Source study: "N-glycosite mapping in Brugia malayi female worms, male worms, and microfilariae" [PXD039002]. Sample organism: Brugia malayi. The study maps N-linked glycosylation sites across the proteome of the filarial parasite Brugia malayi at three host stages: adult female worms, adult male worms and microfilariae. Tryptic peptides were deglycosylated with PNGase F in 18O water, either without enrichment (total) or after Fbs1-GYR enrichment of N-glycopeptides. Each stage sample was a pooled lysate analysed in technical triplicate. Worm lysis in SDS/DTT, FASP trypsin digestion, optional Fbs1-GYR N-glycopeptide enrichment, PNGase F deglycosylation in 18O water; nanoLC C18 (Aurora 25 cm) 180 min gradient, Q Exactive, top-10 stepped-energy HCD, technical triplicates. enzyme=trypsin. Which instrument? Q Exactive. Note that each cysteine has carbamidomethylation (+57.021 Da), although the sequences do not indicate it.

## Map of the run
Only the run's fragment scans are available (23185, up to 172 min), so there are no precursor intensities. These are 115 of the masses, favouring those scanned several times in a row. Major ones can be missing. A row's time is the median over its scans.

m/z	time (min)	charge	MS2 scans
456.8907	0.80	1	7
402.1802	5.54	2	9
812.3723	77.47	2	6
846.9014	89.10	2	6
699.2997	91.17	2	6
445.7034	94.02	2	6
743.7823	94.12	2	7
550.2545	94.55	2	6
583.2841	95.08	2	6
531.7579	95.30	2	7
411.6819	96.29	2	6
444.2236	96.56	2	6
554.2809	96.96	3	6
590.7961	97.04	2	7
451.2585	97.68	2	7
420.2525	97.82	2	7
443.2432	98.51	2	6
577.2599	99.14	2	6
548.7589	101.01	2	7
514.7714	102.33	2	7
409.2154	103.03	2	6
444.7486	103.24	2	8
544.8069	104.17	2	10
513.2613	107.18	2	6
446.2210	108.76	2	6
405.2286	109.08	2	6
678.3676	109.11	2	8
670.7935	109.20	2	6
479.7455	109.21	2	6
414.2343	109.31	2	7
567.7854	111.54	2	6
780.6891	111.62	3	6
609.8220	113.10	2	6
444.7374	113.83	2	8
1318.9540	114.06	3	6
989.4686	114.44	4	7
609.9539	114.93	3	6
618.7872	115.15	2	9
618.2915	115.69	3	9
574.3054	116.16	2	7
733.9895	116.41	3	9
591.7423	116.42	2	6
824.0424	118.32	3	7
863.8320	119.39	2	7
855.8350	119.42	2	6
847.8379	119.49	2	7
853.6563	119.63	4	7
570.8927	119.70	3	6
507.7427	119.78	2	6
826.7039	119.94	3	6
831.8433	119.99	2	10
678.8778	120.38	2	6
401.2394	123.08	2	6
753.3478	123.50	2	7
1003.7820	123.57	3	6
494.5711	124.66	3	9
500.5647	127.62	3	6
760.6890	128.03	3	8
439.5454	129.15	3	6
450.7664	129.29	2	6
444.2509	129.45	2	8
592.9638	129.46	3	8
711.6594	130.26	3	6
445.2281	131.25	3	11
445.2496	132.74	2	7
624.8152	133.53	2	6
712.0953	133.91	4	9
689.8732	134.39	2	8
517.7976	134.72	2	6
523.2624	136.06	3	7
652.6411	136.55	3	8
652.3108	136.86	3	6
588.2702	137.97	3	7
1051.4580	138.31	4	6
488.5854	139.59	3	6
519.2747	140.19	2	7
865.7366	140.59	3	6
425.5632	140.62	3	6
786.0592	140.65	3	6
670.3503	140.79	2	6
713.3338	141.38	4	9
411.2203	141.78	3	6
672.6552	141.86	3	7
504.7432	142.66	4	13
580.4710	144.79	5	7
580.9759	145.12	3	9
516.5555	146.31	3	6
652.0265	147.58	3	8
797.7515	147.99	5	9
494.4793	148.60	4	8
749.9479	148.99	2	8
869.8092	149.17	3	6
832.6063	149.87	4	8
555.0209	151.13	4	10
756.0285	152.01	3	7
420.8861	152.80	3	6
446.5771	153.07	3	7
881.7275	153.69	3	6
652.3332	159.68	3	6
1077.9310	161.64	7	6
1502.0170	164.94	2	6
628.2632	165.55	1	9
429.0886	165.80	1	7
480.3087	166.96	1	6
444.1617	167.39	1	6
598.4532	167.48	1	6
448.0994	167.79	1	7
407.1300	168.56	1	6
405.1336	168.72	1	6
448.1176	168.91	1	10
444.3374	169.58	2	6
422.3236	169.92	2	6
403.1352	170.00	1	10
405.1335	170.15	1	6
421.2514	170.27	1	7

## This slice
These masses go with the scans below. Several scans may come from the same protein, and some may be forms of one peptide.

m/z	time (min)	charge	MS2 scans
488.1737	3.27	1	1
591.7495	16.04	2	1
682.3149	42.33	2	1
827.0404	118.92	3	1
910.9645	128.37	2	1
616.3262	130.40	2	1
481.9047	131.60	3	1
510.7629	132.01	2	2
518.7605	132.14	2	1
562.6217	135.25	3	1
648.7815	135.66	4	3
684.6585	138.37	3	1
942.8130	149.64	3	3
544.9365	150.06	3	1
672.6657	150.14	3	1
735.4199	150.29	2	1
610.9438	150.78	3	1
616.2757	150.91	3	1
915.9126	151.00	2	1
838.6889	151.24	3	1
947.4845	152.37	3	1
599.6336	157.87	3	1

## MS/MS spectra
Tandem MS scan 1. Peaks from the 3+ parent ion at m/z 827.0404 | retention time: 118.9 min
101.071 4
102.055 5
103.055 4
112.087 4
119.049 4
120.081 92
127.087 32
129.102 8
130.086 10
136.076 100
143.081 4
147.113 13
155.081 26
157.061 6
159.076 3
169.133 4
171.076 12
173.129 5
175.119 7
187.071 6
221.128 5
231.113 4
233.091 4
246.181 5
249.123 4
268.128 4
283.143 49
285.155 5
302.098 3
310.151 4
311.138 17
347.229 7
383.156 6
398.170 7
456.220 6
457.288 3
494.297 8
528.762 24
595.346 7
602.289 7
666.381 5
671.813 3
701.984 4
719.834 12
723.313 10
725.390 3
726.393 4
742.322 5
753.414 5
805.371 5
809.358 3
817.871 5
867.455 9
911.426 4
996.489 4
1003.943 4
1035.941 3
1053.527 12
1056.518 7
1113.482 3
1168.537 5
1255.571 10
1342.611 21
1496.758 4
Call: unassigned
A peptide near this m/z would explain some peaks: FYSSDGENSATFTVK/2 at m/z 826.88, with 147.113 -> y1; 246.181 -> y2; 311.138 -> b2; 347.229 -> y3; 398.170 -> b3; 494.297 -> y4; 595.346 -> y5; 666.381 -> y6; 753.414 -> y7; 867.455 -> y8; 1053.527 -> y10; 1342.611 -> y13

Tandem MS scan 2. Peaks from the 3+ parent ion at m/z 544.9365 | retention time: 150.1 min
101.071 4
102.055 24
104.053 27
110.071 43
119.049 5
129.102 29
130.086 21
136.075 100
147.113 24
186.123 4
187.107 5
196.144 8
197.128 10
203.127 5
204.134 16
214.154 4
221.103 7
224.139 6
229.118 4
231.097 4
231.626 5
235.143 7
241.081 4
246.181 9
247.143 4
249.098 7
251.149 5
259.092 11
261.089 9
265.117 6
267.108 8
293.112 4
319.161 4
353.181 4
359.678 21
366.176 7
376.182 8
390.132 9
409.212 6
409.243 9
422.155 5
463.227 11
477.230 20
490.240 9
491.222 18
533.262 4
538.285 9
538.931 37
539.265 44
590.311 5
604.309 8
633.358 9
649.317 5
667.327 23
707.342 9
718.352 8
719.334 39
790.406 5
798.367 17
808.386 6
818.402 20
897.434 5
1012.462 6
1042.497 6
Call: QLEHLDVMEEYVK 0.99
Annotation:
101.071 4 a1
102.055 24 imm. E
104.053 27 imm. M
110.071 43 imm. H
119.049 5 ?
129.102 29 y1-H2O
130.086 21 y1-NH3
136.075 100 imm. Y
147.113 24 y1
186.123 4 ?
187.107 5 ?
196.144 8 ?
197.128 10 ?
203.127 5 ?
204.134 16 ?
214.154 4 a2
221.103 7 ?
224.139 6 b2-H2O
229.118 4 internal LD
231.097 4 internal EE-CO
231.626 5 ?
235.143 7 ?
241.081 4 internal EE-H2O
246.181 9 y2
247.143 4 ?
249.098 7 internal EH-H2O
251.149 5 internal HL
259.092 11 internal EE
261.089 9 internal ME
265.117 6 internal EY-CO
267.108 8 internal EH
293.112 4 internal EY
319.161 4 ?
353.181 4 b3-H2O
359.678 21 b6-H2O++
366.176 7 internal HLD
376.182 8 ?
390.132 9 internal MEE
409.212 6 b7-H2O++
409.243 9 y3
422.155 5 internal EEY
463.227 11 ?
477.230 20 ?
490.240 9 b4-H2O
491.222 18 b4-NH3
533.262 4 ?
538.285 9 y4
538.931 37 parent-H2O+++
539.265 44 parent-H2O+++ isotope
590.311 5 ?
604.309 8 b5-NH3
633.358 9 ?
649.317 5 y5-H2O
667.327 23 y5
707.342 9 ?
718.352 8 b6-H2O
719.334 39 b6-NH3
790.406 5 ?
798.367 17 y6
808.386 6 ?
818.402 20 b7-NH3
897.434 5 y7
1012.462 6 y8
1042.497 6 ?

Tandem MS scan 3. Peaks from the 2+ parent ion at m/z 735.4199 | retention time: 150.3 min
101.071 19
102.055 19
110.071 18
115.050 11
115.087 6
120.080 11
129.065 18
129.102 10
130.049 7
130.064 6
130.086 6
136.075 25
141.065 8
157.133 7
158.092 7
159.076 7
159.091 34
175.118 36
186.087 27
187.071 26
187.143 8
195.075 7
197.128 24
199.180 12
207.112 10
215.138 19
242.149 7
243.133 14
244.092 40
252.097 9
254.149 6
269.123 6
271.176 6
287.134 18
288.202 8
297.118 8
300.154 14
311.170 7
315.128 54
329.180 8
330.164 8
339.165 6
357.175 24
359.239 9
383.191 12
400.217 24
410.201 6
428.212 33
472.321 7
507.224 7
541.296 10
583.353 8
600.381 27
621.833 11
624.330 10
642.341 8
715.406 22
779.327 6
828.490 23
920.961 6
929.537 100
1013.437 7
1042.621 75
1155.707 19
Call: AGGEIITLDQLALR 0.99
Annotation:
101.071 19 a2
102.055 19 imm. E
110.071 18 ?
115.050 11 internal GG
115.087 6 ?
120.080 11 ?
129.065 18 b2
129.102 10 ?
130.049 7 ?
130.064 6 ?
130.086 6 ?
136.075 25 ?
141.065 8 ?
157.133 7 ?
158.092 7 a3
159.076 7 internal GE-CO
159.091 34 ?
175.118 36 y1
186.087 27 b3
187.071 26 internal GE
187.143 8 internal IT-CO
195.075 7 ?
197.128 24 internal IT-H2O
199.180 12 ?
207.112 10 ?
215.138 19 internal IT
242.149 7 internal QL
243.133 14 internal EI
244.092 40 internal DQ
252.097 9 ?
254.149 6 ?
269.123 6 ?
271.176 6 y2-NH3
287.134 18 a4
288.202 8 y2
297.118 8 b4-H2O
300.154 14 internal GEI
311.170 7 ?
315.128 54 b4
329.180 8 ?
330.164 8 internal TLD
339.165 6 ?
357.175 24 internal LDQ
359.239 9 y3
383.191 12 ?
400.217 24 a5
410.201 6 b5-H2O
428.212 33 b5
472.321 7 y4
507.224 7 ?
541.296 10 b6
583.353 8 y5-NH3
600.381 27 y5
621.833 11 ?
624.330 10 b7-H2O
642.341 8 b7
715.406 22 y6
779.327 6 ?
828.490 23 y7
920.961 6 ?
929.537 100 y8
1013.437 7 ?
1042.621 75 y9
1155.707 19 y10

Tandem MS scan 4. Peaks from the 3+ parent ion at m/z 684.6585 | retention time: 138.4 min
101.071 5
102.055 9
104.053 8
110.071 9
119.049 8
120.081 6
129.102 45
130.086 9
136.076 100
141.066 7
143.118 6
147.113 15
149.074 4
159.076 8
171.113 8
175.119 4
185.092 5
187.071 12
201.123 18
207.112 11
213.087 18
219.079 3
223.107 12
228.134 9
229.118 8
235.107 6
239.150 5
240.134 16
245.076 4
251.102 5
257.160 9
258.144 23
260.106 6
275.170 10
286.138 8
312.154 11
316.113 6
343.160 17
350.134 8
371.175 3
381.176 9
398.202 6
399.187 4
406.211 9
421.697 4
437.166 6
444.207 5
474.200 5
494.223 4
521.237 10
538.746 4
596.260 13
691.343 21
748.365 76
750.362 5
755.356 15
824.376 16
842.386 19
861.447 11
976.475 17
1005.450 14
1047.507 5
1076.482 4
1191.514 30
Call: ADEKPDVSYADIGGLDMQK 0.99
Annotation:
101.071 5 imm. Q
102.055 9 imm. E
104.053 8 imm. M
110.071 9 ?
119.049 8 ?
120.081 6 ?
129.102 45 y1-H2O
130.086 9 y1-NH3
136.076 100 imm. Y
141.066 7 ?
143.118 6 internal IG-CO
147.113 15 y1
149.074 4 ?
159.076 8 a2
171.113 8 internal IG
175.119 4 ?
185.092 5 internal PD-CO
187.071 12 b2
201.123 18 internal DI-CO
207.112 11 internal YA-CO
213.087 18 internal PD
219.079 3 ?
223.107 12 internal SY-CO
228.134 9 internal IGG
229.118 8 internal DI
235.107 6 internal YA
239.150 5 ?
240.134 16 ?
245.076 4 internal DE
251.102 5 internal SY
257.160 9 y2-H2O
258.144 23 y2-NH3
260.106 6 internal MQ
275.170 10 y2
286.138 8 internal DIG
312.154 11 internal PDV
316.113 6 b3
343.160 17 internal DIGG
350.134 8 internal YAD
371.175 3 ?
381.176 9 ?
398.202 6 ?
399.187 4 internal PDVS
406.211 9 y3
421.697 4 b8++
437.166 6 internal SYAD
444.207 5 b4
474.200 5 ?
494.223 4 b9-H2O++
521.237 10 y4
538.746 4 b10++
596.260 13 b11++
691.343 21 y6
748.365 76 y7
750.362 5 ?
755.356 15 b7
824.376 16 b8-H2O
842.386 19 b8
861.447 11 y8
976.475 17 y9
1005.450 14 b9
1047.507 5 y10
1076.482 4 b10
1191.514 30 b11

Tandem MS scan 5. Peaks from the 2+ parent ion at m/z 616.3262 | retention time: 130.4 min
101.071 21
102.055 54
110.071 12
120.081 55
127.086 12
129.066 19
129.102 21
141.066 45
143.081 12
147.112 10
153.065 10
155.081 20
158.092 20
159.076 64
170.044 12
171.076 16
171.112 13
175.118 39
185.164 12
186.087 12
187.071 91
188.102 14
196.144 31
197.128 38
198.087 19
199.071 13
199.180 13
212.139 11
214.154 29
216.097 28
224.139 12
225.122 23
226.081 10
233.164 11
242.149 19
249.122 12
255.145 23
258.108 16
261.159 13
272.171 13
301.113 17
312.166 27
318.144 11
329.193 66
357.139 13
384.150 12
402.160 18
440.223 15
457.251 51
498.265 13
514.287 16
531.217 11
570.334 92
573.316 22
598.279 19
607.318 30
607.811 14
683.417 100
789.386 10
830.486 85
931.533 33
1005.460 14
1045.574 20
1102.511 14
Call: GENTFLLQGPR 0.99
Annotation:
101.071 21 imm. Q
102.055 54 imm. E
110.071 12 ?
120.081 55 imm. F
127.086 12 internal GP-CO
129.066 19 ?
129.102 21 ?
141.066 45 ?
143.081 12 ?
147.112 10 ?
153.065 10 ?
155.081 20 internal GP
158.092 20 y1-NH3
159.076 64 a2
170.044 12 ?
171.076 16 ?
171.112 13 ?
175.118 39 y1
185.164 12 ?
186.087 12 internal QG
187.071 91 b2
188.102 14 internal NT-CO
196.144 31 ?
197.128 38 ?
198.087 19 internal NT-H2O
199.071 13 ?
199.180 13 ?
212.139 11 ?
214.154 29 internal LQ-CO
216.097 28 internal NT
224.139 12 ?
225.122 23 ?
226.081 10 ?
233.164 11 internal FL-CO
242.149 19 internal LQ
249.122 12 internal TF
255.145 23 y2-NH3
258.108 16 ?
261.159 13 internal FL
272.171 13 y2
301.113 17 b3
312.166 27 y3-NH3
318.144 11 ?
329.193 66 y3
357.139 13 ?
384.150 12 b4-H2O
402.160 18 b4
440.223 15 y4-NH3
457.251 51 y4
498.265 13 ?
514.287 16 y9-H2O++
531.217 11 b5-H2O
570.334 92 y5
573.316 22 ?
598.279 19 ?
607.318 30 parent-H2O++
607.811 14 parent-NH3++
683.417 100 y6
789.386 10 ?
830.486 85 y7
931.533 33 y8
1005.460 14 ?
1045.574 20 y9
1102.511 14 ?

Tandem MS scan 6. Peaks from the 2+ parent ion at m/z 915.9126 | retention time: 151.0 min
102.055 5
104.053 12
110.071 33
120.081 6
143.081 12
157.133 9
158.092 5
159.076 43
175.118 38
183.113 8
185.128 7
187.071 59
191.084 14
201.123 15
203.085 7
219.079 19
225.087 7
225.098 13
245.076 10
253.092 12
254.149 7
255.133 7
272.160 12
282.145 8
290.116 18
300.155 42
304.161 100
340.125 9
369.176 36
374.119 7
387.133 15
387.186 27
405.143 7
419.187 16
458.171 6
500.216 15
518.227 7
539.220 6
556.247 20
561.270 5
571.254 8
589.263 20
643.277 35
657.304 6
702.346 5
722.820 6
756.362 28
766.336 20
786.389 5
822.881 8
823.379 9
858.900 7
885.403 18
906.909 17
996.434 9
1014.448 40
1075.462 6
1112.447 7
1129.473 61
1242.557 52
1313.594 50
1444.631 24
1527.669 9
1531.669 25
Call: DALSMALDEELSHDER 0.99
Annotation:
102.055 5 imm. E
104.053 12 imm. M
110.071 33 imm. H
120.081 6 ?
143.081 12 ?
157.133 9 internal AL-CO
158.092 5 y1-NH3
159.076 43 a2
175.118 38 y1
183.113 8 internal LS-H2O
185.128 7 internal AL
187.071 59 b2
191.084 14 internal SM-CO
201.123 15 internal LS
203.085 7 internal MA
219.079 19 internal SM
225.087 7 ?
225.098 13 internal SH
245.076 10 internal DE
253.092 12 internal HD
254.149 7 ?
255.133 7 ?
272.160 12 a3
282.145 8 b3-H2O
290.116 18 internal SMA
300.155 42 b3
304.161 100 y2
340.125 9 internal SHD
369.176 36 b4-H2O
374.119 7 internal DEE
387.133 15 ?
387.186 27 b4
405.143 7 ?
419.187 16 y3
458.171 6 ?
500.216 15 b5-H2O
518.227 7 b5
539.220 6 y4-NH3
556.247 20 y4
561.270 5 a6
571.254 8 b6-H2O
589.263 20 b6
643.277 35 y5
657.304 6 y11++
702.346 5 b7
722.820 6 y12++
756.362 28 y6
766.336 20 y13++
786.389 5 ?
822.881 8 y14++
823.379 9 y14++ isotope
858.900 7 ?
885.403 18 y7
906.909 17 parent-H2O++
996.434 9 y8-H2O
1014.448 40 y8
1075.462 6 b10
1112.447 7 y9-NH3
1129.473 61 y9
1242.557 52 y10
1313.594 50 y11
1444.631 24 y12
1527.669 9 b14
1531.669 25 y13

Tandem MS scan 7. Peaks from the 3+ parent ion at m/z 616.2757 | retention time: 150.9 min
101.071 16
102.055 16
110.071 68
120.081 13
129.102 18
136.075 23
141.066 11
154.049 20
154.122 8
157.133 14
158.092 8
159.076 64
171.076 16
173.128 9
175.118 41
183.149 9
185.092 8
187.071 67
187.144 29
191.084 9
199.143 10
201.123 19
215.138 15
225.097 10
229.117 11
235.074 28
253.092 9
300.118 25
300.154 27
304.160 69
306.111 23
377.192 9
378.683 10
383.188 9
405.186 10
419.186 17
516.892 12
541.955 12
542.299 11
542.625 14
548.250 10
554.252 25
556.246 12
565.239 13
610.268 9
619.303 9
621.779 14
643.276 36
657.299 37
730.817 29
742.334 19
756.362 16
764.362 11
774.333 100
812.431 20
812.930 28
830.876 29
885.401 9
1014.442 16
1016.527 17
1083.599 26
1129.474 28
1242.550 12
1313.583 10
Compared with scan 6, the neutral mass is about 15.99 Da heavier. Recurring here: scan 6's y5, y6, y7, y8, y9, y10, y11 and y11++. Moved by the same mass, divided by the ion's charge: that scan's y12++ to 730.817, y13++ to 774.333, y14++ to 830.876.
Call: DALSM[+15.9949]ALDEELSHDER 0.99
Annotation:
101.071 16 ?
102.055 16 imm. E
110.071 68 imm. H
120.081 13 ?
129.102 18 ?
136.075 23 ?
141.066 11 ?
154.049 20 ?
154.122 8 ?
157.133 14 ?
158.092 8 y1-NH3
159.076 64 a2
171.076 16 ?
173.128 9 internal LS-CO
175.118 41 y1
183.149 9 ?
185.092 8 ?
187.071 67 b2
187.144 29 ?
191.084 9 ?
199.143 10 ?
201.123 19 internal LS
215.138 15 ?
225.097 10 internal SH
229.117 11 internal LD
235.074 28 internal SM[+15.9949]
253.092 9 internal HD
300.118 25 ?
300.154 27 b3
304.160 69 y2
306.111 23 internal SM[+15.9949]A
377.192 9 ?
378.683 10 y6++
383.188 9 ?
405.186 10 ?
419.186 17 y3
516.892 12 ?
541.955 12 ?
542.299 11 ?
542.625 14 ?
548.250 10 ?
554.252 25 y14+++
556.246 12 y4
565.239 13 y9++
610.268 9 parent-H2O+++
619.303 9 ?
621.779 14 y10++
643.276 36 y5
657.299 37 y11++
730.817 29 y12++
742.334 19 y13-CH4SO++
756.362 16 y6
764.362 11 ?
774.333 100 y13++
812.431 20 ?
812.930 28 ?
830.876 29 y14++
885.401 9 y7
1014.442 16 y8
1016.527 17 ?
1083.599 26 ?
1129.474 28 y9
1242.550 12 y10
1313.583 10 y11

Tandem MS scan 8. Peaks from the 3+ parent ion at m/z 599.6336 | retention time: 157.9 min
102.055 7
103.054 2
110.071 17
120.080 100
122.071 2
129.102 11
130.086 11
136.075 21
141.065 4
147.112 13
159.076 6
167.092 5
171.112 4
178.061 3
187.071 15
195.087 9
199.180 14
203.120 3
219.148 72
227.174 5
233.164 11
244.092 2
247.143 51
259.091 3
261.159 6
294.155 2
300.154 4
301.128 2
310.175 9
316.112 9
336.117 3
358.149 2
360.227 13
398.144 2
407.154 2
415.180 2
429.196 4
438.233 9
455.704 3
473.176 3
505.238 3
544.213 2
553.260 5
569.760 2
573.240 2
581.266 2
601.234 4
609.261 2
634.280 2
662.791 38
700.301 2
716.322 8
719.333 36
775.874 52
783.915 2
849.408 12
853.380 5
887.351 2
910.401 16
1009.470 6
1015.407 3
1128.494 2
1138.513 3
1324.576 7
Call: VFLLGEEVGHYDGAYK 0.99
Annotation:
102.055 7 imm. E
103.054 2 ?
110.071 17 imm. H
120.080 100 imm. F
122.071 2 ?
129.102 11 y1-H2O
130.086 11 y1-NH3
136.075 21 imm. Y
141.065 4 ?
147.112 13 y1
159.076 6 internal GE-CO
167.092 5 internal GH-CO
171.112 4 internal LG
178.061 3 ?
187.071 15 internal GE
195.087 9 internal GH
199.180 14 internal LL-CO
203.120 3 ?
219.148 72 a2
227.174 5 internal LL
233.164 11 internal FL-CO
244.092 2 internal DGA
247.143 51 b2
259.091 3 internal EE
261.159 6 internal FL
294.155 2 internal VGH
300.154 4 internal LGE
301.128 2 internal HY
310.175 9 y2
316.112 9 internal GEE
336.117 3 internal YDG
358.149 2 internal GHY
360.227 13 b3
398.144 2 ?
407.154 2 internal YDGA
415.180 2 internal GEEV
429.196 4 internal LGEE
438.233 9 y4
455.704 3 y8++
473.176 3 internal GHYD
505.238 3 y9++
544.213 2 ?
553.260 5 y5
569.760 2 y10++
573.240 2 ?
581.266 2 ?
601.234 4 ?
609.261 2 ?
634.280 2 y11++
662.791 38 y12++
700.301 2 ?
716.322 8 y6
719.333 36 y13++
775.874 52 y14++
783.915 2 ?
849.408 12 y15++
853.380 5 y7
887.351 2 ?
910.401 16 y8
1009.470 6 y9
1015.407 3 ?
1128.494 2 ?
1138.513 3 y10
1324.576 7 y12

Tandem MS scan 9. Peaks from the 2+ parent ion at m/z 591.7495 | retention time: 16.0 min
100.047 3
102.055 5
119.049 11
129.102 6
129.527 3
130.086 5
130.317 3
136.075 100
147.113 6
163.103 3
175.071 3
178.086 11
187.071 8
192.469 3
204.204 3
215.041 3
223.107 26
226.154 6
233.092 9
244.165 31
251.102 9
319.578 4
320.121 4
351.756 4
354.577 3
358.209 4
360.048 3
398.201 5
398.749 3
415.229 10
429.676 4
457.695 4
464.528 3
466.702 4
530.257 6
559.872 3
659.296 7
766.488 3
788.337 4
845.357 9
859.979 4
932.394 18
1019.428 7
Call: YSSGEEDGNPK 0.99
Annotation:
100.047 3 ?
102.055 5 imm. E
119.049 11 ?
129.102 6 y1-H2O
129.527 3 ?
130.086 5 y1-NH3
130.317 3 ?
136.075 100 imm. Y
147.113 6 y1
163.103 3 ?
175.071 3 internal SS
178.086 11 ?
187.071 8 internal GE
192.469 3 ?
204.204 3 ?
215.041 3 ?
223.107 26 a2
226.154 6 y2-H2O
233.092 9 b2-H2O
244.165 31 y2
251.102 9 b2
319.578 4 ?
320.121 4 b3-H2O
351.756 4 ?
354.577 3 ?
358.209 4 y3
360.048 3 ?
398.201 5 y4-NH3
398.749 3 ?
415.229 10 y4
429.676 4 ?
457.695 4 y9-H2O++
464.528 3 ?
466.702 4 y9++
530.257 6 y5
559.872 3 ?
659.296 7 y6
766.488 3 ?
788.337 4 y7
845.357 9 y8
859.979 4 ?
932.394 18 y9
1019.428 7 y10

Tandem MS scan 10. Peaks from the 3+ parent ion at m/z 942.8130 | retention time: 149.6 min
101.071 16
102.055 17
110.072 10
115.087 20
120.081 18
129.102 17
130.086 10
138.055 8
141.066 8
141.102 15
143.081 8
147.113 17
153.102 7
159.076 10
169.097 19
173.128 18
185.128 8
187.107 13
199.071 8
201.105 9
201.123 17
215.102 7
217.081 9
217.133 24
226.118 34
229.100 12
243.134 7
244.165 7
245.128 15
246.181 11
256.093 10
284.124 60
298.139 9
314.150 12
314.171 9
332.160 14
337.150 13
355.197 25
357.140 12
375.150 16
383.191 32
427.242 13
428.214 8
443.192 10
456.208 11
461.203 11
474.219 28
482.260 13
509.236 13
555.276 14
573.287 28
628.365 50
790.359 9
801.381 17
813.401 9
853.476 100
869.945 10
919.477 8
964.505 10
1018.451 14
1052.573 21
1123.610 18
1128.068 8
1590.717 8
Call: VTGTDVPMPFSESLEIAAQPQPADVVK 0.90
Annotation:
101.071 16 imm. Q
102.055 17 imm. E
110.072 10 ?
115.087 20 internal AA-CO
120.081 18 imm. F
129.102 17 y1-H2O
130.086 10 y1-NH3
138.055 8 ?
141.066 8 internal TG-H2O
141.102 15 internal PA-CO
143.081 8 internal AA
147.113 17 y1
153.102 7 ?
159.076 10 internal TG
169.097 19 internal PA
173.128 18 y3++
185.128 8 internal IA
187.107 13 internal DV-CO
199.071 8 internal TD-H2O
201.105 9 internal PM-CO
201.123 17 b2
215.102 7 internal DV
217.081 9 internal TD
217.133 24 internal PF-CO
226.118 34 internal QP
229.100 12 internal PM
243.134 7 internal LE
244.165 7 ?
245.128 15 internal PF
246.181 11 y2
256.093 10 ?
284.124 60 internal PAD
298.139 9 ?
314.150 12 internal PFS-H2O
314.171 9 internal EIA
332.160 14 internal PFS
337.150 13 ?
355.197 25 ?
357.140 12 ?
375.150 16 internal TGTD
383.191 32 internal PADV
427.242 13 y8++
428.214 8 ?
443.192 10 internal DVPM
456.208 11 b5-H2O
461.203 11 internal PFSE
474.219 28 b5
482.260 13 internal PADVV
509.236 13 internal PQPAD
555.276 14 b6-H2O
573.287 28 b6
628.365 50 y6
790.359 9 ?
801.381 17 b8
813.401 9 ?
853.476 100 y8
869.945 10 ?
919.477 8 ?
964.505 10 y9-NH3
1018.451 14 ?
1052.573 21 y10
1123.610 18 y11
1128.068 8 ?
1590.717 8 ?

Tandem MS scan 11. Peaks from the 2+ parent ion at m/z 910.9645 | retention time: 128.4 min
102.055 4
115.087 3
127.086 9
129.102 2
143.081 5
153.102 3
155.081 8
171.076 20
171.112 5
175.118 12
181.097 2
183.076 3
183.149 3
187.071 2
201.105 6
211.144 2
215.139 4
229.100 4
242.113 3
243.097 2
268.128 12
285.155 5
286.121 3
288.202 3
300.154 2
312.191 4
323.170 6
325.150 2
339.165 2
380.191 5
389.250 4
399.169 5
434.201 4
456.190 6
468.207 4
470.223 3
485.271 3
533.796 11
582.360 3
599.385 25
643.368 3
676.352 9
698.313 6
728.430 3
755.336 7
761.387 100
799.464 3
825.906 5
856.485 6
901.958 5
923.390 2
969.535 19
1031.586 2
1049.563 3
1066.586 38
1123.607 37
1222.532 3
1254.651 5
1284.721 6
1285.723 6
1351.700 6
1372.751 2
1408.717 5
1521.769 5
Call: unassigned

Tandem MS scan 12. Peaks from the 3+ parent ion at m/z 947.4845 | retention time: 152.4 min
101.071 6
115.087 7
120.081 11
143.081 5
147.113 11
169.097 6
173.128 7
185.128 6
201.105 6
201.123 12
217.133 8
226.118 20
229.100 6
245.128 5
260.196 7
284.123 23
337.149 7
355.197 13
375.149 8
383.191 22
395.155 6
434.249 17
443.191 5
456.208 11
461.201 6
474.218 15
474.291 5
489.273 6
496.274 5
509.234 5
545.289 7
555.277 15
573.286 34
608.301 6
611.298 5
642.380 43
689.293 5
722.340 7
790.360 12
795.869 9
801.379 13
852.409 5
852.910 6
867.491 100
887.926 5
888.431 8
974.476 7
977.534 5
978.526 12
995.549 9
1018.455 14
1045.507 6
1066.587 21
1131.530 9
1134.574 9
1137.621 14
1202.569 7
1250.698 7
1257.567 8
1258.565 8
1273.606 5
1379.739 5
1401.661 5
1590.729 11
Call: VTGTDVPMPFSESLEIAAQPQPADVIK 0.99
Annotation:
101.071 6 imm. Q
115.087 7 internal AA-CO
120.081 11 imm. F
143.081 5 internal AA
147.113 11 y1
169.097 6 internal PA
173.128 7 a2
185.128 6 internal IA
201.105 6 internal PM-CO
201.123 12 b2
217.133 8 internal PF-CO
226.118 20 internal QP
229.100 6 internal PM
245.128 5 internal PF
260.196 7 y2
284.123 23 internal PAD
337.149 7 ?
355.197 13 ?
375.149 8 internal TGTD
383.191 22 internal PADV
395.155 6 ?
434.249 17 y8++
443.191 5 internal DVPM
456.208 11 b5-H2O
461.201 6 internal PFSE
474.218 15 b5
474.291 5 y4
489.273 6 y9-H2O++
496.274 5 internal PADVI
509.234 5 internal PQPAD
545.289 7 a6
555.277 15 b6-H2O
573.286 34 b6
608.301 6 internal PQPADV
611.298 5 ?
642.380 43 y6
689.293 5 internal PMPFSE
722.340 7 ?
790.360 12 ?
795.869 9 ?
801.379 13 b8
852.409 5 ?
852.910 6 ?
867.491 100 y8
887.926 5 ?
888.431 8 ?
974.476 7 ?
977.534 5 y9-H2O
978.526 12 y9-NH3
995.549 9 y9
1018.455 14 ?
1045.507 6 b10
1066.587 21 y10
1131.530 9 ?
1134.574 9 y21++
1137.621 14 y11
1202.569 7 ?
1250.698 7 y12
1257.567 8 ?
1258.565 8 ?
1273.606 5 ?
1379.739 5 y13
1401.661 5 ?
1590.729 11 b15

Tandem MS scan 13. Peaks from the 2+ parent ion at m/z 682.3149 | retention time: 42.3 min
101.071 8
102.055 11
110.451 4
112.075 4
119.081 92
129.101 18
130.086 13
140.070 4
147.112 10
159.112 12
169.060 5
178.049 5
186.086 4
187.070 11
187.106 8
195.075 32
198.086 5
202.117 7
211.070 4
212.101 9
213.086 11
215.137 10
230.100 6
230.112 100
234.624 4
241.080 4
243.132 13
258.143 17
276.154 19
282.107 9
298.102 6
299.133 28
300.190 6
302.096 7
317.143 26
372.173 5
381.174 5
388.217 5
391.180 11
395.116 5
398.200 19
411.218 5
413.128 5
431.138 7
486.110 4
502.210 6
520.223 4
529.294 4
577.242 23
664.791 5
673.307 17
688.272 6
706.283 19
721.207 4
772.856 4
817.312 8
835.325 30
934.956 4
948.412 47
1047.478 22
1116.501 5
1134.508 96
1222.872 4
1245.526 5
Call: TQSVIEEGEDEK 0.99
Annotation:
101.071 8 imm. Q
102.055 11 imm. E
110.451 4 ?
112.075 4 ?
119.081 92 ?
129.101 18 y1-H2O
130.086 13 y1-NH3
140.070 4 ?
147.112 10 y1
159.112 12 internal SV-CO
169.060 5 internal EG-H2O
178.049 5 ?
186.086 4 ?
187.070 11 internal EG
187.106 8 internal SV
195.075 32 ?
198.086 5 ?
202.117 7 a2
211.070 4 ?
212.101 9 b2-H2O
213.086 11 b2-NH3
215.137 10 internal IE-CO
230.100 6 ?
230.112 100 b2
234.624 4 ?
241.080 4 ?
243.132 13 internal IE
258.143 17 y2-H2O
276.154 19 y2
282.107 9 ?
298.102 6 ?
299.133 28 b3-H2O
300.190 6 internal SVI
302.096 7 internal GED
317.143 26 b3
372.173 5 internal IEE
381.174 5 ?
388.217 5 ?
391.180 11 y3
395.116 5 ?
398.200 19 b4-H2O
411.218 5 ?
413.128 5 ?
431.138 7 internal EGED
486.110 4 ?
502.210 6 y4-H2O
520.223 4 y4
529.294 4 b5
577.242 23 y5
664.791 5 ?
673.307 17 parent-H2O++
688.272 6 y6-H2O
706.283 19 y6
721.207 4 ?
772.856 4 ?
817.312 8 y7-H2O
835.325 30 y7
934.956 4 ?
948.412 47 y8
1047.478 22 y9
1116.501 5 y10-H2O
1134.508 96 y10
1222.872 4 ?
1245.526 5 ?

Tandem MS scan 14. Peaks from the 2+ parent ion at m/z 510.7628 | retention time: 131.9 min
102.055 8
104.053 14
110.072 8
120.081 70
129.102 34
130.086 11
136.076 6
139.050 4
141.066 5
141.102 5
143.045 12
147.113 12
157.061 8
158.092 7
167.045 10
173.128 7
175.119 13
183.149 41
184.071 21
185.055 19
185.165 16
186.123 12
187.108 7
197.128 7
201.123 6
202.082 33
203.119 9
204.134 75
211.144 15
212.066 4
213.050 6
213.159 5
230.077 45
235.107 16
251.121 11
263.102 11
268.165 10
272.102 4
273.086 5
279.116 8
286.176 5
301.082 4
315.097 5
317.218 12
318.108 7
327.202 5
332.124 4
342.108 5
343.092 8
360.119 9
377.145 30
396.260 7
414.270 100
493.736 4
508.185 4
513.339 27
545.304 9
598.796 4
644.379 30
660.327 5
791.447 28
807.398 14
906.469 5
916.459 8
Call: NDFMVPIGK 0.99
Annotation:
102.055 8 ?
104.053 14 imm. M
110.072 8 ?
120.081 70 imm. F
129.102 34 y1-H2O
130.086 11 y1-NH3
136.076 6 ?
139.050 4 ?
141.066 5 ?
141.102 5 ?
143.045 12 ?
147.113 12 y1
157.061 8 ?
158.092 7 ?
167.045 10 ?
173.128 7 ?
175.119 13 ?
183.149 41 internal PI-CO
184.071 21 ?
185.055 19 ?
185.165 16 ?
186.123 12 y2-H2O
187.108 7 y2-NH3
197.128 7 internal VP
201.123 6 ?
202.082 33 a2
203.119 9 ?
204.134 75 y2
211.144 15 internal PI
212.066 4 b2-H2O
213.050 6 b2-NH3
213.159 5 ?
230.077 45 b2
235.107 16 internal DF-CO
251.121 11 internal FM-CO
263.102 11 internal DF
268.165 10 internal PIG
272.102 4 ?
273.086 5 ?
279.116 8 internal FM
286.176 5 ?
301.082 4 ?
315.097 5 ?
317.218 12 y3
318.108 7 ?
327.202 5 ?
332.124 4 ?
342.108 5 ?
343.092 8 ?
360.119 9 b3-NH3
377.145 30 b3
396.260 7 y4-H2O
414.270 100 y4
493.736 4 ?
508.185 4 b4
513.339 27 y5
545.304 9 ?
598.796 4 ?
644.379 30 y6
660.327 5 ?
791.447 28 y7
807.398 14 ?
906.469 5 y8
916.459 8 ?

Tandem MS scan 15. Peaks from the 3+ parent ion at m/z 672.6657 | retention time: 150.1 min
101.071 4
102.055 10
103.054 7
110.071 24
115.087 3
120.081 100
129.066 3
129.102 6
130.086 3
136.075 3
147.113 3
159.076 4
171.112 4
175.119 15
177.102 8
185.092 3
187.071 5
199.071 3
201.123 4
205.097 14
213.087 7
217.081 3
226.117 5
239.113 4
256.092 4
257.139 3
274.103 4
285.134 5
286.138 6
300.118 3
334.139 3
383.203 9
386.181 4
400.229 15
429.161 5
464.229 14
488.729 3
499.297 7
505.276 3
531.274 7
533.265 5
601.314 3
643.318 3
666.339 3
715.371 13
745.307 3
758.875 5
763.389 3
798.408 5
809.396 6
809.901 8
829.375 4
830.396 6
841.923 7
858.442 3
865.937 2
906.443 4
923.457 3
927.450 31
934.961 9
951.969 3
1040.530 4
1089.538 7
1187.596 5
Call: FGESAVTHFLPDSEVPQR 0.99
Annotation:
101.071 4 imm. Q
102.055 10 imm. E
103.054 7 ?
110.071 24 imm. H
115.087 3 ?
120.081 100 imm. F
129.066 3 ?
129.102 6 ?
130.086 3 ?
136.075 3 ?
147.113 3 ?
159.076 4 internal SA
171.112 4 internal AV
175.119 15 y1
177.102 8 a2
185.092 3 internal PD-CO
187.071 5 internal GE
199.071 3 internal ES-H2O
201.123 4 internal VT
205.097 14 b2
213.087 7 internal PD
217.081 3 internal ES
226.117 5 internal PQ
239.113 4 internal TH
256.092 4 internal GES-H2O
257.139 3 internal HF-CO
274.103 4 internal GES
285.134 5 internal HF
286.138 6 ?
300.118 3 internal PDS
334.139 3 b3
383.203 9 y3-NH3
386.181 4 internal THF
400.229 15 y3
429.161 5 internal PDSE
464.229 14 y8++
488.729 3 b9++
499.297 7 y4
505.276 3 ?
531.274 7 ?
533.265 5 ?
601.314 3 ?
643.318 3 ?
666.339 3 ?
715.371 13 y6
745.307 3 ?
758.875 5 ?
763.389 3 ?
798.408 5 y14++
809.396 6 ?
809.901 8 ?
829.375 4 b8
830.396 6 y7
841.923 7 y15++
858.442 3 ?
865.937 2 ?
906.443 4 y16++
923.457 3 ?
927.450 31 y8
934.961 9 y17++
951.969 3 ?
1040.530 4 y9
1089.538 7 b10
1187.596 5 y10

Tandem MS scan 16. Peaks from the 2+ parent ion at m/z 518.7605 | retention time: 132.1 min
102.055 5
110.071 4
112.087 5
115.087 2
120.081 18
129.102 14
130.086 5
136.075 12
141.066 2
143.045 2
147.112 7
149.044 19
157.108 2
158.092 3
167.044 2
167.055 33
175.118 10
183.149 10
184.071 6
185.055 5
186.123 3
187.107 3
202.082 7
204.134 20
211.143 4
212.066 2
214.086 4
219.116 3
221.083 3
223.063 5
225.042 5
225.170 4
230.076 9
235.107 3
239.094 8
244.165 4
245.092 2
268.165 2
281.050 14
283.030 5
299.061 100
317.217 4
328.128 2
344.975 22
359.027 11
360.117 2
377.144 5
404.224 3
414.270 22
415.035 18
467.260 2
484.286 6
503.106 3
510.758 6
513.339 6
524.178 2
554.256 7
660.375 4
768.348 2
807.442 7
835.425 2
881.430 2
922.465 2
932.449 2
Against scan 14, the neutral mass is about 16.00 Da heavier. The peaks in common include scan 14's b2, b3, y1, y2, y3, y4 and y5. Moved by the same mass: that scan's b4 to 524.178, y6 to 660.375, y7 to 807.442, y8 to 922.465.
Call: NDFM[+15.9949]VPIGK 0.99
Annotation:
102.055 5 ?
110.071 4 ?
112.087 5 ?
115.087 2 ?
120.081 18 imm. F
129.102 14 y1-H2O
130.086 5 y1-NH3
136.075 12 ?
141.066 2 ?
143.045 2 ?
147.112 7 y1
149.044 19 ?
157.108 2 ?
158.092 3 ?
167.044 2 ?
167.055 33 ?
175.118 10 ?
183.149 10 ?
184.071 6 ?
185.055 5 ?
186.123 3 y2-H2O
187.107 3 y2-NH3
202.082 7 a2
204.134 20 y2
211.143 4 ?
212.066 2 b2-H2O
214.086 4 ?
219.116 3 ?
221.083 3 ?
223.063 5 ?
225.042 5 ?
225.170 4 ?
230.076 9 b2
235.107 3 ?
239.094 8 ?
244.165 4 ?
245.092 2 ?
268.165 2 internal PIG
281.050 14 ?
283.030 5 ?
299.061 100 ?
317.217 4 y3
328.128 2 ?
344.975 22 ?
359.027 11 ?
360.117 2 b3-NH3
377.144 5 b3
404.224 3 y7++
414.270 22 y4
415.035 18 ?
467.260 2 ?
484.286 6 ?
503.106 3 ?
510.758 6 ?
513.339 6 y5
524.178 2 b4
554.256 7 ?
660.375 4 y6
768.348 2 ?
807.442 7 y7
835.425 2 ?
881.430 2 ?
922.465 2 y8
932.449 2 ?

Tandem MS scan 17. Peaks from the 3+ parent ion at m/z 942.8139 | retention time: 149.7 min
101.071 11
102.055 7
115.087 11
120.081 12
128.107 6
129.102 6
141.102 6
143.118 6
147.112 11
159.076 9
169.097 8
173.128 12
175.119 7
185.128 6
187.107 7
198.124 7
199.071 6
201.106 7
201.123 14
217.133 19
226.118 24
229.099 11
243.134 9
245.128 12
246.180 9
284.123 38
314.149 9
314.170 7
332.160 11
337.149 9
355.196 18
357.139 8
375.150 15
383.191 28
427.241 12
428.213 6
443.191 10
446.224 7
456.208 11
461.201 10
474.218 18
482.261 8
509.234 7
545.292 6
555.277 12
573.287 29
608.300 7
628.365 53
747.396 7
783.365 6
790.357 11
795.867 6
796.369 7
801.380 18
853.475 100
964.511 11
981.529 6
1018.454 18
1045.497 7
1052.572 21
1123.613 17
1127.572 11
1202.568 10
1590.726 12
The same precursor as scan 10 and at about the same time. The peaks in common include that scan's y1, y2, y3++, y6, y8, y8++, y10 and y11.
Call: VTGTDVPMPFSESLEIAAQPQPADVVK 0.99
Annotation:
101.071 11 imm. Q
102.055 7 imm. E
115.087 11 ?
120.081 12 imm. F
128.107 6 ?
129.102 6 y1-H2O
141.102 6 internal PA-CO
143.118 6 ?
147.112 11 y1
159.076 9 internal TG
169.097 8 internal PA
173.128 12 y3++
175.119 7 ?
185.128 6 internal IA
187.107 7 ?
198.124 7 internal QP-CO
199.071 6 ?
201.106 7 internal PM-CO
201.123 14 b2
217.133 19 internal PF-CO
226.118 24 internal QP
229.099 11 internal PM
243.134 9 internal LE
245.128 12 internal PF
246.180 9 y2
284.123 38 internal PAD
314.149 9 internal PFS-H2O
314.170 7 internal EIA
332.160 11 internal PFS
337.149 9 ?
355.196 18 ?
357.139 8 ?
375.150 15 internal TGTD
383.191 28 internal PADV
427.241 12 y8++
428.213 6 ?
443.191 10 ?
446.224 7 a5
456.208 11 b5-H2O
461.201 10 internal PFSE
474.218 18 b5
482.261 8 y9-H2O++
509.234 7 internal PQPAD
545.292 6 a6
555.277 12 b6-H2O
573.287 29 b6
608.300 7 internal PQPADV
628.365 53 y6
747.396 7 ?
783.365 6 b8-H2O
790.357 11 ?
795.867 6 ?
796.369 7 ?
801.380 18 b8
853.475 100 y8
964.511 11 y9-NH3
981.529 6 y9
1018.454 18 ?
1045.497 7 b10
1052.572 21 y10
1123.613 17 y11
1127.572 11 y21++
1202.568 10 ?
1590.726 12 b15

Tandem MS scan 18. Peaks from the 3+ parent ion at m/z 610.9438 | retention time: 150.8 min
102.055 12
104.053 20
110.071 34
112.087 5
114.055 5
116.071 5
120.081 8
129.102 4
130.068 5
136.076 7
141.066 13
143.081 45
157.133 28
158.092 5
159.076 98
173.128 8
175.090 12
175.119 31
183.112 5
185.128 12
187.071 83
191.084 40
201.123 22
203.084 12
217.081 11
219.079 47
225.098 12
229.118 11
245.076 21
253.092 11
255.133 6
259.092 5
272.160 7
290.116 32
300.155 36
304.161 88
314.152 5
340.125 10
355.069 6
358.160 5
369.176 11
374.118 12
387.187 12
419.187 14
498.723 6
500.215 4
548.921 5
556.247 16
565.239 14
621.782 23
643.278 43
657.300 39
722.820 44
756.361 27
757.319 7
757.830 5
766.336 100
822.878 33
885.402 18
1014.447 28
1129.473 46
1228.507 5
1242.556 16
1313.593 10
The same neutral mass as scan 6, in a different charge state and at about the same time. Shared peaks include that scan's y8, y9, y10, y11, y11++, y12++, y13++ and y14++.
Call: DALSMALDEELSHDER 0.99
Annotation:
102.055 12 imm. E
104.053 20 imm. M
110.071 34 imm. H
112.087 5 imm. R-NH3
114.055 5 ?
116.071 5 ?
120.081 8 ?
129.102 4 ?
130.068 5 ?
136.076 7 ?
141.066 13 ?
143.081 45 ?
157.133 28 internal AL-CO
158.092 5 y1-NH3
159.076 98 a2
173.128 8 internal LS-CO
175.090 12 internal MA-CO
175.119 31 y1
183.112 5 internal LS-H2O
185.128 12 internal AL
187.071 83 b2
191.084 40 internal SM-CO
201.123 22 internal LS
203.084 12 internal MA
217.081 11 internal DE-CO
219.079 47 internal SM
225.098 12 internal SH
229.118 11 internal LD
245.076 21 internal DE
253.092 11 internal HD
255.133 6 ?
259.092 5 internal EE
272.160 7 a3
290.116 32 internal SMA
300.155 36 b3
304.161 88 y2
314.152 5 ?
340.125 10 internal SHD
355.069 6 ?
358.160 5 internal LDE
369.176 11 b4-H2O
374.118 12 internal DEE
387.187 12 b4
419.187 14 y3
498.723 6 y8-H2O++
500.215 4 b5-H2O
548.921 5 y14+++
556.247 16 y4
565.239 14 y9++
621.782 23 y10++
643.278 43 y5
657.300 39 y11++
722.820 44 y12++
756.361 27 y6
757.319 7 ?
757.830 5 y13-NH3++
766.336 100 y13++
822.878 33 y14++
885.402 18 y7
1014.447 28 y8
1129.473 46 y9
1228.507 5 ?
1242.556 16 y10
1313.593 10 y11

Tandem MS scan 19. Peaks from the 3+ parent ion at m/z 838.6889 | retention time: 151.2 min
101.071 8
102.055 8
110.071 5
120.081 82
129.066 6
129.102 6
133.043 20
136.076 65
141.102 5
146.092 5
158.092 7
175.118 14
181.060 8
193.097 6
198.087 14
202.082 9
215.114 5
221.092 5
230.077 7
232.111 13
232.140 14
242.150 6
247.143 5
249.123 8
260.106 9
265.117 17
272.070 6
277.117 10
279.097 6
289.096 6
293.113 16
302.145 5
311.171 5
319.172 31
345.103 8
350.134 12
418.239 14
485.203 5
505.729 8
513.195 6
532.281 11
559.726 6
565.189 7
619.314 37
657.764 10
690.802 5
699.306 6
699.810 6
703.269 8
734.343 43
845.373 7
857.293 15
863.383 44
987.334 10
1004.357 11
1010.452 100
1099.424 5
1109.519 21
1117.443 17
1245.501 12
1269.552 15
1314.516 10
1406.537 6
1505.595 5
Call: YEGYDNDFIQCVFEDSNVSGR 0.99
Annotation:
101.071 8 imm. Q
102.055 8 imm. E
110.071 5 ?
120.081 82 imm. F
129.066 6 ?
129.102 6 ?
133.043 20 imm. C(cam)
136.076 65 imm. Y
141.102 5 ?
146.092 5 ?
158.092 7 y1-NH3
175.118 14 y1
181.060 8 ?
193.097 6 internal GY-CO
198.087 14 ?
202.082 9 internal SN
215.114 5 y2-NH3
221.092 5 internal GY
230.077 7 internal DN
232.111 13 internal CV-CO
232.140 14 y2
242.150 6 internal IQ
247.143 5 internal VF
249.123 8 internal FE-CO
260.106 9 internal CV
265.117 17 a2
272.070 6 ?
277.117 10 internal FE
279.097 6 internal YD
289.096 6 internal QC
293.113 16 b2
302.145 5 y3-NH3
311.171 5 ?
319.172 31 y3
345.103 8 internal DND
350.134 12 b3
418.239 14 y4
485.203 5 a4
505.729 8 y9++
513.195 6 b4
532.281 11 y5
559.726 6 ?
565.189 7 ?
619.314 37 y6
657.764 10 ?
690.802 5 ?
699.306 6 y12++
699.810 6 y12++ isotope
703.269 8 ?
734.343 43 y7
845.373 7 y8-H2O
857.293 15 b7
863.383 44 y8
987.334 10 b8-NH3
1004.357 11 b8
1010.452 100 y9
1099.424 5 b9-H2O
1109.519 21 y10
1117.443 17 b9
1245.501 12 b10
1269.552 15 y11
1314.516 10 ?
1406.537 6 ?
1505.595 5 ?

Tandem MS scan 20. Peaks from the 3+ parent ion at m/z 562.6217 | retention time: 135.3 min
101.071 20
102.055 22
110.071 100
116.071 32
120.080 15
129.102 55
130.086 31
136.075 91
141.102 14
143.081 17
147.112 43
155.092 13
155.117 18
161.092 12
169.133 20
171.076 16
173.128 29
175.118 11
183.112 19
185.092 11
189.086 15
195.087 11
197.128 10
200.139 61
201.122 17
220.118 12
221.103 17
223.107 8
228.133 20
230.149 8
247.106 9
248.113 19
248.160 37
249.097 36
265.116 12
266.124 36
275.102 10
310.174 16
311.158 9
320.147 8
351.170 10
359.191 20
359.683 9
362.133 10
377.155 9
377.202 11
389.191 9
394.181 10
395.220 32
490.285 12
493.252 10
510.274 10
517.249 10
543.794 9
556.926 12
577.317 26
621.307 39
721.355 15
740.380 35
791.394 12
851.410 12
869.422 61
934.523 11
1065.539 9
Call: none found

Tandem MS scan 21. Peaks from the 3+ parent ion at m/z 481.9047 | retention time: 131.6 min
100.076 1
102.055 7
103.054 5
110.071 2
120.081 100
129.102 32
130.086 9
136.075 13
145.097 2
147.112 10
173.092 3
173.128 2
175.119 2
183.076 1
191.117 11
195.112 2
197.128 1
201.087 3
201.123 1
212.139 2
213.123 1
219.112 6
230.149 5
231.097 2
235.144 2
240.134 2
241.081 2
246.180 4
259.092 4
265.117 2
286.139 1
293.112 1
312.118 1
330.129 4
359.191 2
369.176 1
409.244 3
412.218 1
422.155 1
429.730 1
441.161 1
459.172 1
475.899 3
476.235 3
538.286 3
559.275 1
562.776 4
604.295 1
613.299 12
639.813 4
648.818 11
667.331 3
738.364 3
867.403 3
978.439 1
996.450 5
Call: FATKEEAEEYVK 0.99
Annotation:
100.076 1 ?
102.055 7 imm. E
103.054 5 ?
110.071 2 ?
120.081 100 imm. F
129.102 32 y1-H2O
130.086 9 y1-NH3
136.075 13 imm. Y
145.097 2 internal AT-CO
147.112 10 y1
173.092 3 internal AT
173.128 2 ?
175.119 2 ?
183.076 1 internal EA-H2O
191.117 11 a2
195.112 2 ?
197.128 1 ?
201.087 3 internal EA
201.123 1 ?
212.139 2 internal TK-H2O
213.123 1 ?
219.112 6 b2
230.149 5 internal TK
231.097 2 internal EE-CO
235.144 2 ?
240.134 2 ?
241.081 2 internal EE-H2O
246.180 4 y2
259.092 4 internal EE
265.117 2 internal EY-CO
286.139 1 ?
293.112 1 internal EY
312.118 1 internal EEA-H2O
330.129 4 internal EEA
359.191 2 internal TKE
369.176 1 ?
409.244 3 y3
412.218 1 ?
422.155 1 internal EEY
429.730 1 ?
441.161 1 ?
459.172 1 internal EEAE
475.899 3 parent-H2O+++
476.235 3 parent-H2O+++ isotope
538.286 3 y4
559.275 1 ?
562.776 4 y9++
604.295 1 y10-H2O++
613.299 12 y10++
639.813 4 y11-H2O++
648.818 11 y11++
667.331 3 y5
738.364 3 y6
867.403 3 y7
978.439 1 y8-H2O
996.450 5 y8

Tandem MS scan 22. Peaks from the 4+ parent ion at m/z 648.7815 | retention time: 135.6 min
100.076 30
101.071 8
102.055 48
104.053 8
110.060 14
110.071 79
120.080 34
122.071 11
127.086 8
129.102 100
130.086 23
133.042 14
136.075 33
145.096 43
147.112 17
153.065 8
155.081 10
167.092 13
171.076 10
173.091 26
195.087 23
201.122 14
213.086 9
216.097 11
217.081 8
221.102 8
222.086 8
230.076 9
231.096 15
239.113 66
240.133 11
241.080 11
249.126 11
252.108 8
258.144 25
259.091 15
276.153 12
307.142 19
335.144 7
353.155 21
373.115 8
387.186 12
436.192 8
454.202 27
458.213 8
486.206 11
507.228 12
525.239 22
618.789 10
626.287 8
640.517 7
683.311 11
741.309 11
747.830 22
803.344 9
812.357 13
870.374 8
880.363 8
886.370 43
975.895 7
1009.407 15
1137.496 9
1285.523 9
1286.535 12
Call: THNTATDNNEEEVKETENMEEK 0.99
Annotation:
100.076 30 ?
101.071 8 ?
102.055 48 imm. E
104.053 8 imm. M
110.060 14 ?
110.071 79 imm. H
120.080 34 ?
122.071 11 ?
127.086 8 ?
129.102 100 y1-H2O
130.086 23 y1-NH3
133.042 14 ?
136.075 33 ?
145.096 43 ?
147.112 17 y1
153.065 8 ?
155.081 10 ?
167.092 13 ?
171.076 10 ?
173.091 26 ?
195.087 23 ?
201.122 14 ?
213.086 9 ?
216.097 11 ?
217.081 8 ?
221.102 8 b2-H2O
222.086 8 ?
230.076 9 ?
231.096 15 ?
239.113 66 b2
240.133 11 ?
241.080 11 ?
249.126 11 ?
252.108 8 ?
258.144 25 y2-H2O
259.091 15 ?
276.153 12 y2
307.142 19 ?
335.144 7 b3-H2O
353.155 21 b3
373.115 8 ?
387.186 12 y3-H2O
436.192 8 b4-H2O
454.202 27 b4
458.213 8 ?
486.206 11 ?
507.228 12 b5-H2O
525.239 22 b5
618.789 10 y10++
626.287 8 b6
640.517 7 ?
683.311 11 y11++
741.309 11 b7
747.830 22 y12++
803.344 9 y13-H2O++
812.357 13 y13++
870.374 8 ?
880.363 8 y7
886.370 43 ?
975.895 7 ?
1009.407 15 y8
1137.496 9 y9
1285.523 9 ?
1286.535 12 ?

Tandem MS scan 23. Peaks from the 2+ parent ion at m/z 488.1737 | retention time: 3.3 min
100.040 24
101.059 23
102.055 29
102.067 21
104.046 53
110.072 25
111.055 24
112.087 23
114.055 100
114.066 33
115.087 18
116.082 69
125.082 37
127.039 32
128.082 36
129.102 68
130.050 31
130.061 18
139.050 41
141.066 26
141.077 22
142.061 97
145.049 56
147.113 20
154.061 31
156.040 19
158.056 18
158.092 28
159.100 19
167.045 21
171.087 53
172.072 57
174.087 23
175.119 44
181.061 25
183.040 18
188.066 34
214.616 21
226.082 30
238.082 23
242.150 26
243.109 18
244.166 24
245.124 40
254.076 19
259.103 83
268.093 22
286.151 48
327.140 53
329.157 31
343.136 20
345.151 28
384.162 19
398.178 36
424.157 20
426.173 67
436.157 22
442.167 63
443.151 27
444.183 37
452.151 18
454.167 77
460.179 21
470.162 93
Call: no peptide assigned

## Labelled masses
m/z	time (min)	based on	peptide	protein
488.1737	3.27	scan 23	unknown	-
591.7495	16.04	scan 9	YSSGEEDGNPK	ribonuclease H (A0A0H5RZT3)
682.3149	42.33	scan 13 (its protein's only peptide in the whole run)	TQSVIEEGEDEK	Bm618 (rests on one peptide)
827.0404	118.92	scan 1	unknown	-
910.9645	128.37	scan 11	unknown	-
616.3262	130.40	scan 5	GENTFLLQGPR	Bma-rpl-18
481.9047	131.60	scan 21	FATKEEAEEYVK	ribonuclease H (A0A0H5RZT3)
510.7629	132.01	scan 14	NDFMVPIGK	Pyruvate dehydrogenase E1 component subunit beta (A0A8L7TKC5)
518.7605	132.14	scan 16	NDFM[+15.9949]VPIGK	Pyruvate dehydrogenase E1 component subunit beta (A0A8L7TKC5)
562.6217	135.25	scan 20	unknown	-
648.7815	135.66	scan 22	THNTATDNNEEEVKETENMEEK	ribonuclease H (A0A0H5RZT3)
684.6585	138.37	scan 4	ADEKPDVSYADIGGLDMQK	Bma-rpt-3
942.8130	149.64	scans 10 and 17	VTGTDVPMPFSESLEIAAQPQPADVVK	a variant or close relative of Pyruvate dehydrogenase E1 component subunit beta (A0A8L7TKC5)
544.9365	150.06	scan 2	QLEHLDVMEEYVK	Bma-rpt-3
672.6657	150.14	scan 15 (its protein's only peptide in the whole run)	FGESAVTHFLPDSEVPQR	Bma-ddi-1 (rests on one peptide)
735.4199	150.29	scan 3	AGGEIITLDQLALR	Bma-rpl-18
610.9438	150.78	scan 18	DALSMALDEELSHDER	Pyruvate dehydrogenase E1 component subunit beta (A0A8L7TKC5)
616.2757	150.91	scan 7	DALSM[+15.9949]ALDEELSHDER	Pyruvate dehydrogenase E1 component subunit beta (A0A8L7TKC5)
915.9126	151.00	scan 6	DALSMALDEELSHDER	Pyruvate dehydrogenase E1 component subunit beta (A0A8L7TKC5)
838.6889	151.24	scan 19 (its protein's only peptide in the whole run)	YEGYDNDFIQCVFEDSNVSGR	CX domain-containing protein (A0A4E9F248) (rests on one peptide)
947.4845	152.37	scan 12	VTGTDVPMPFSESLEIAAQPQPADVIK	Pyruvate dehydrogenase E1 component subunit beta (A0A8L7TKC5)
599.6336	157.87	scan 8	VFLLGEEVGHYDGAYK	Pyruvate dehydrogenase E1 component subunit beta (A0A8L7TKC5)

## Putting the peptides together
- Scans 2 and 4: 2 peptides of 26S proteasome subunit P45 family protein (Bma-rpt-3, A0A1P6BIG0). These scans cover residues 40-52 and 146-164 of its 408 residues.
- Scans 3 and 5: 2 peptides of Large ribosomal subunit protein eL18 (Bma-rpl-18, A0A1I9G167). These scans cover residues 164-177 and 181-191 of its 236 residues.
- Scans 6, 7, 8, 10, 12, 14, 16, 17 and 18: 5 peptides of Pyruvate dehydrogenase E1 component subunit beta (A0A8L7TKC5) or of its close relatives.
- Scans 9, 21 and 22: 3 peptides of ribonuclease H (Bm4580, A0A0H5RZT3). These scans cover residues 39-50, 114-124 and 128-149 of its 234 residues.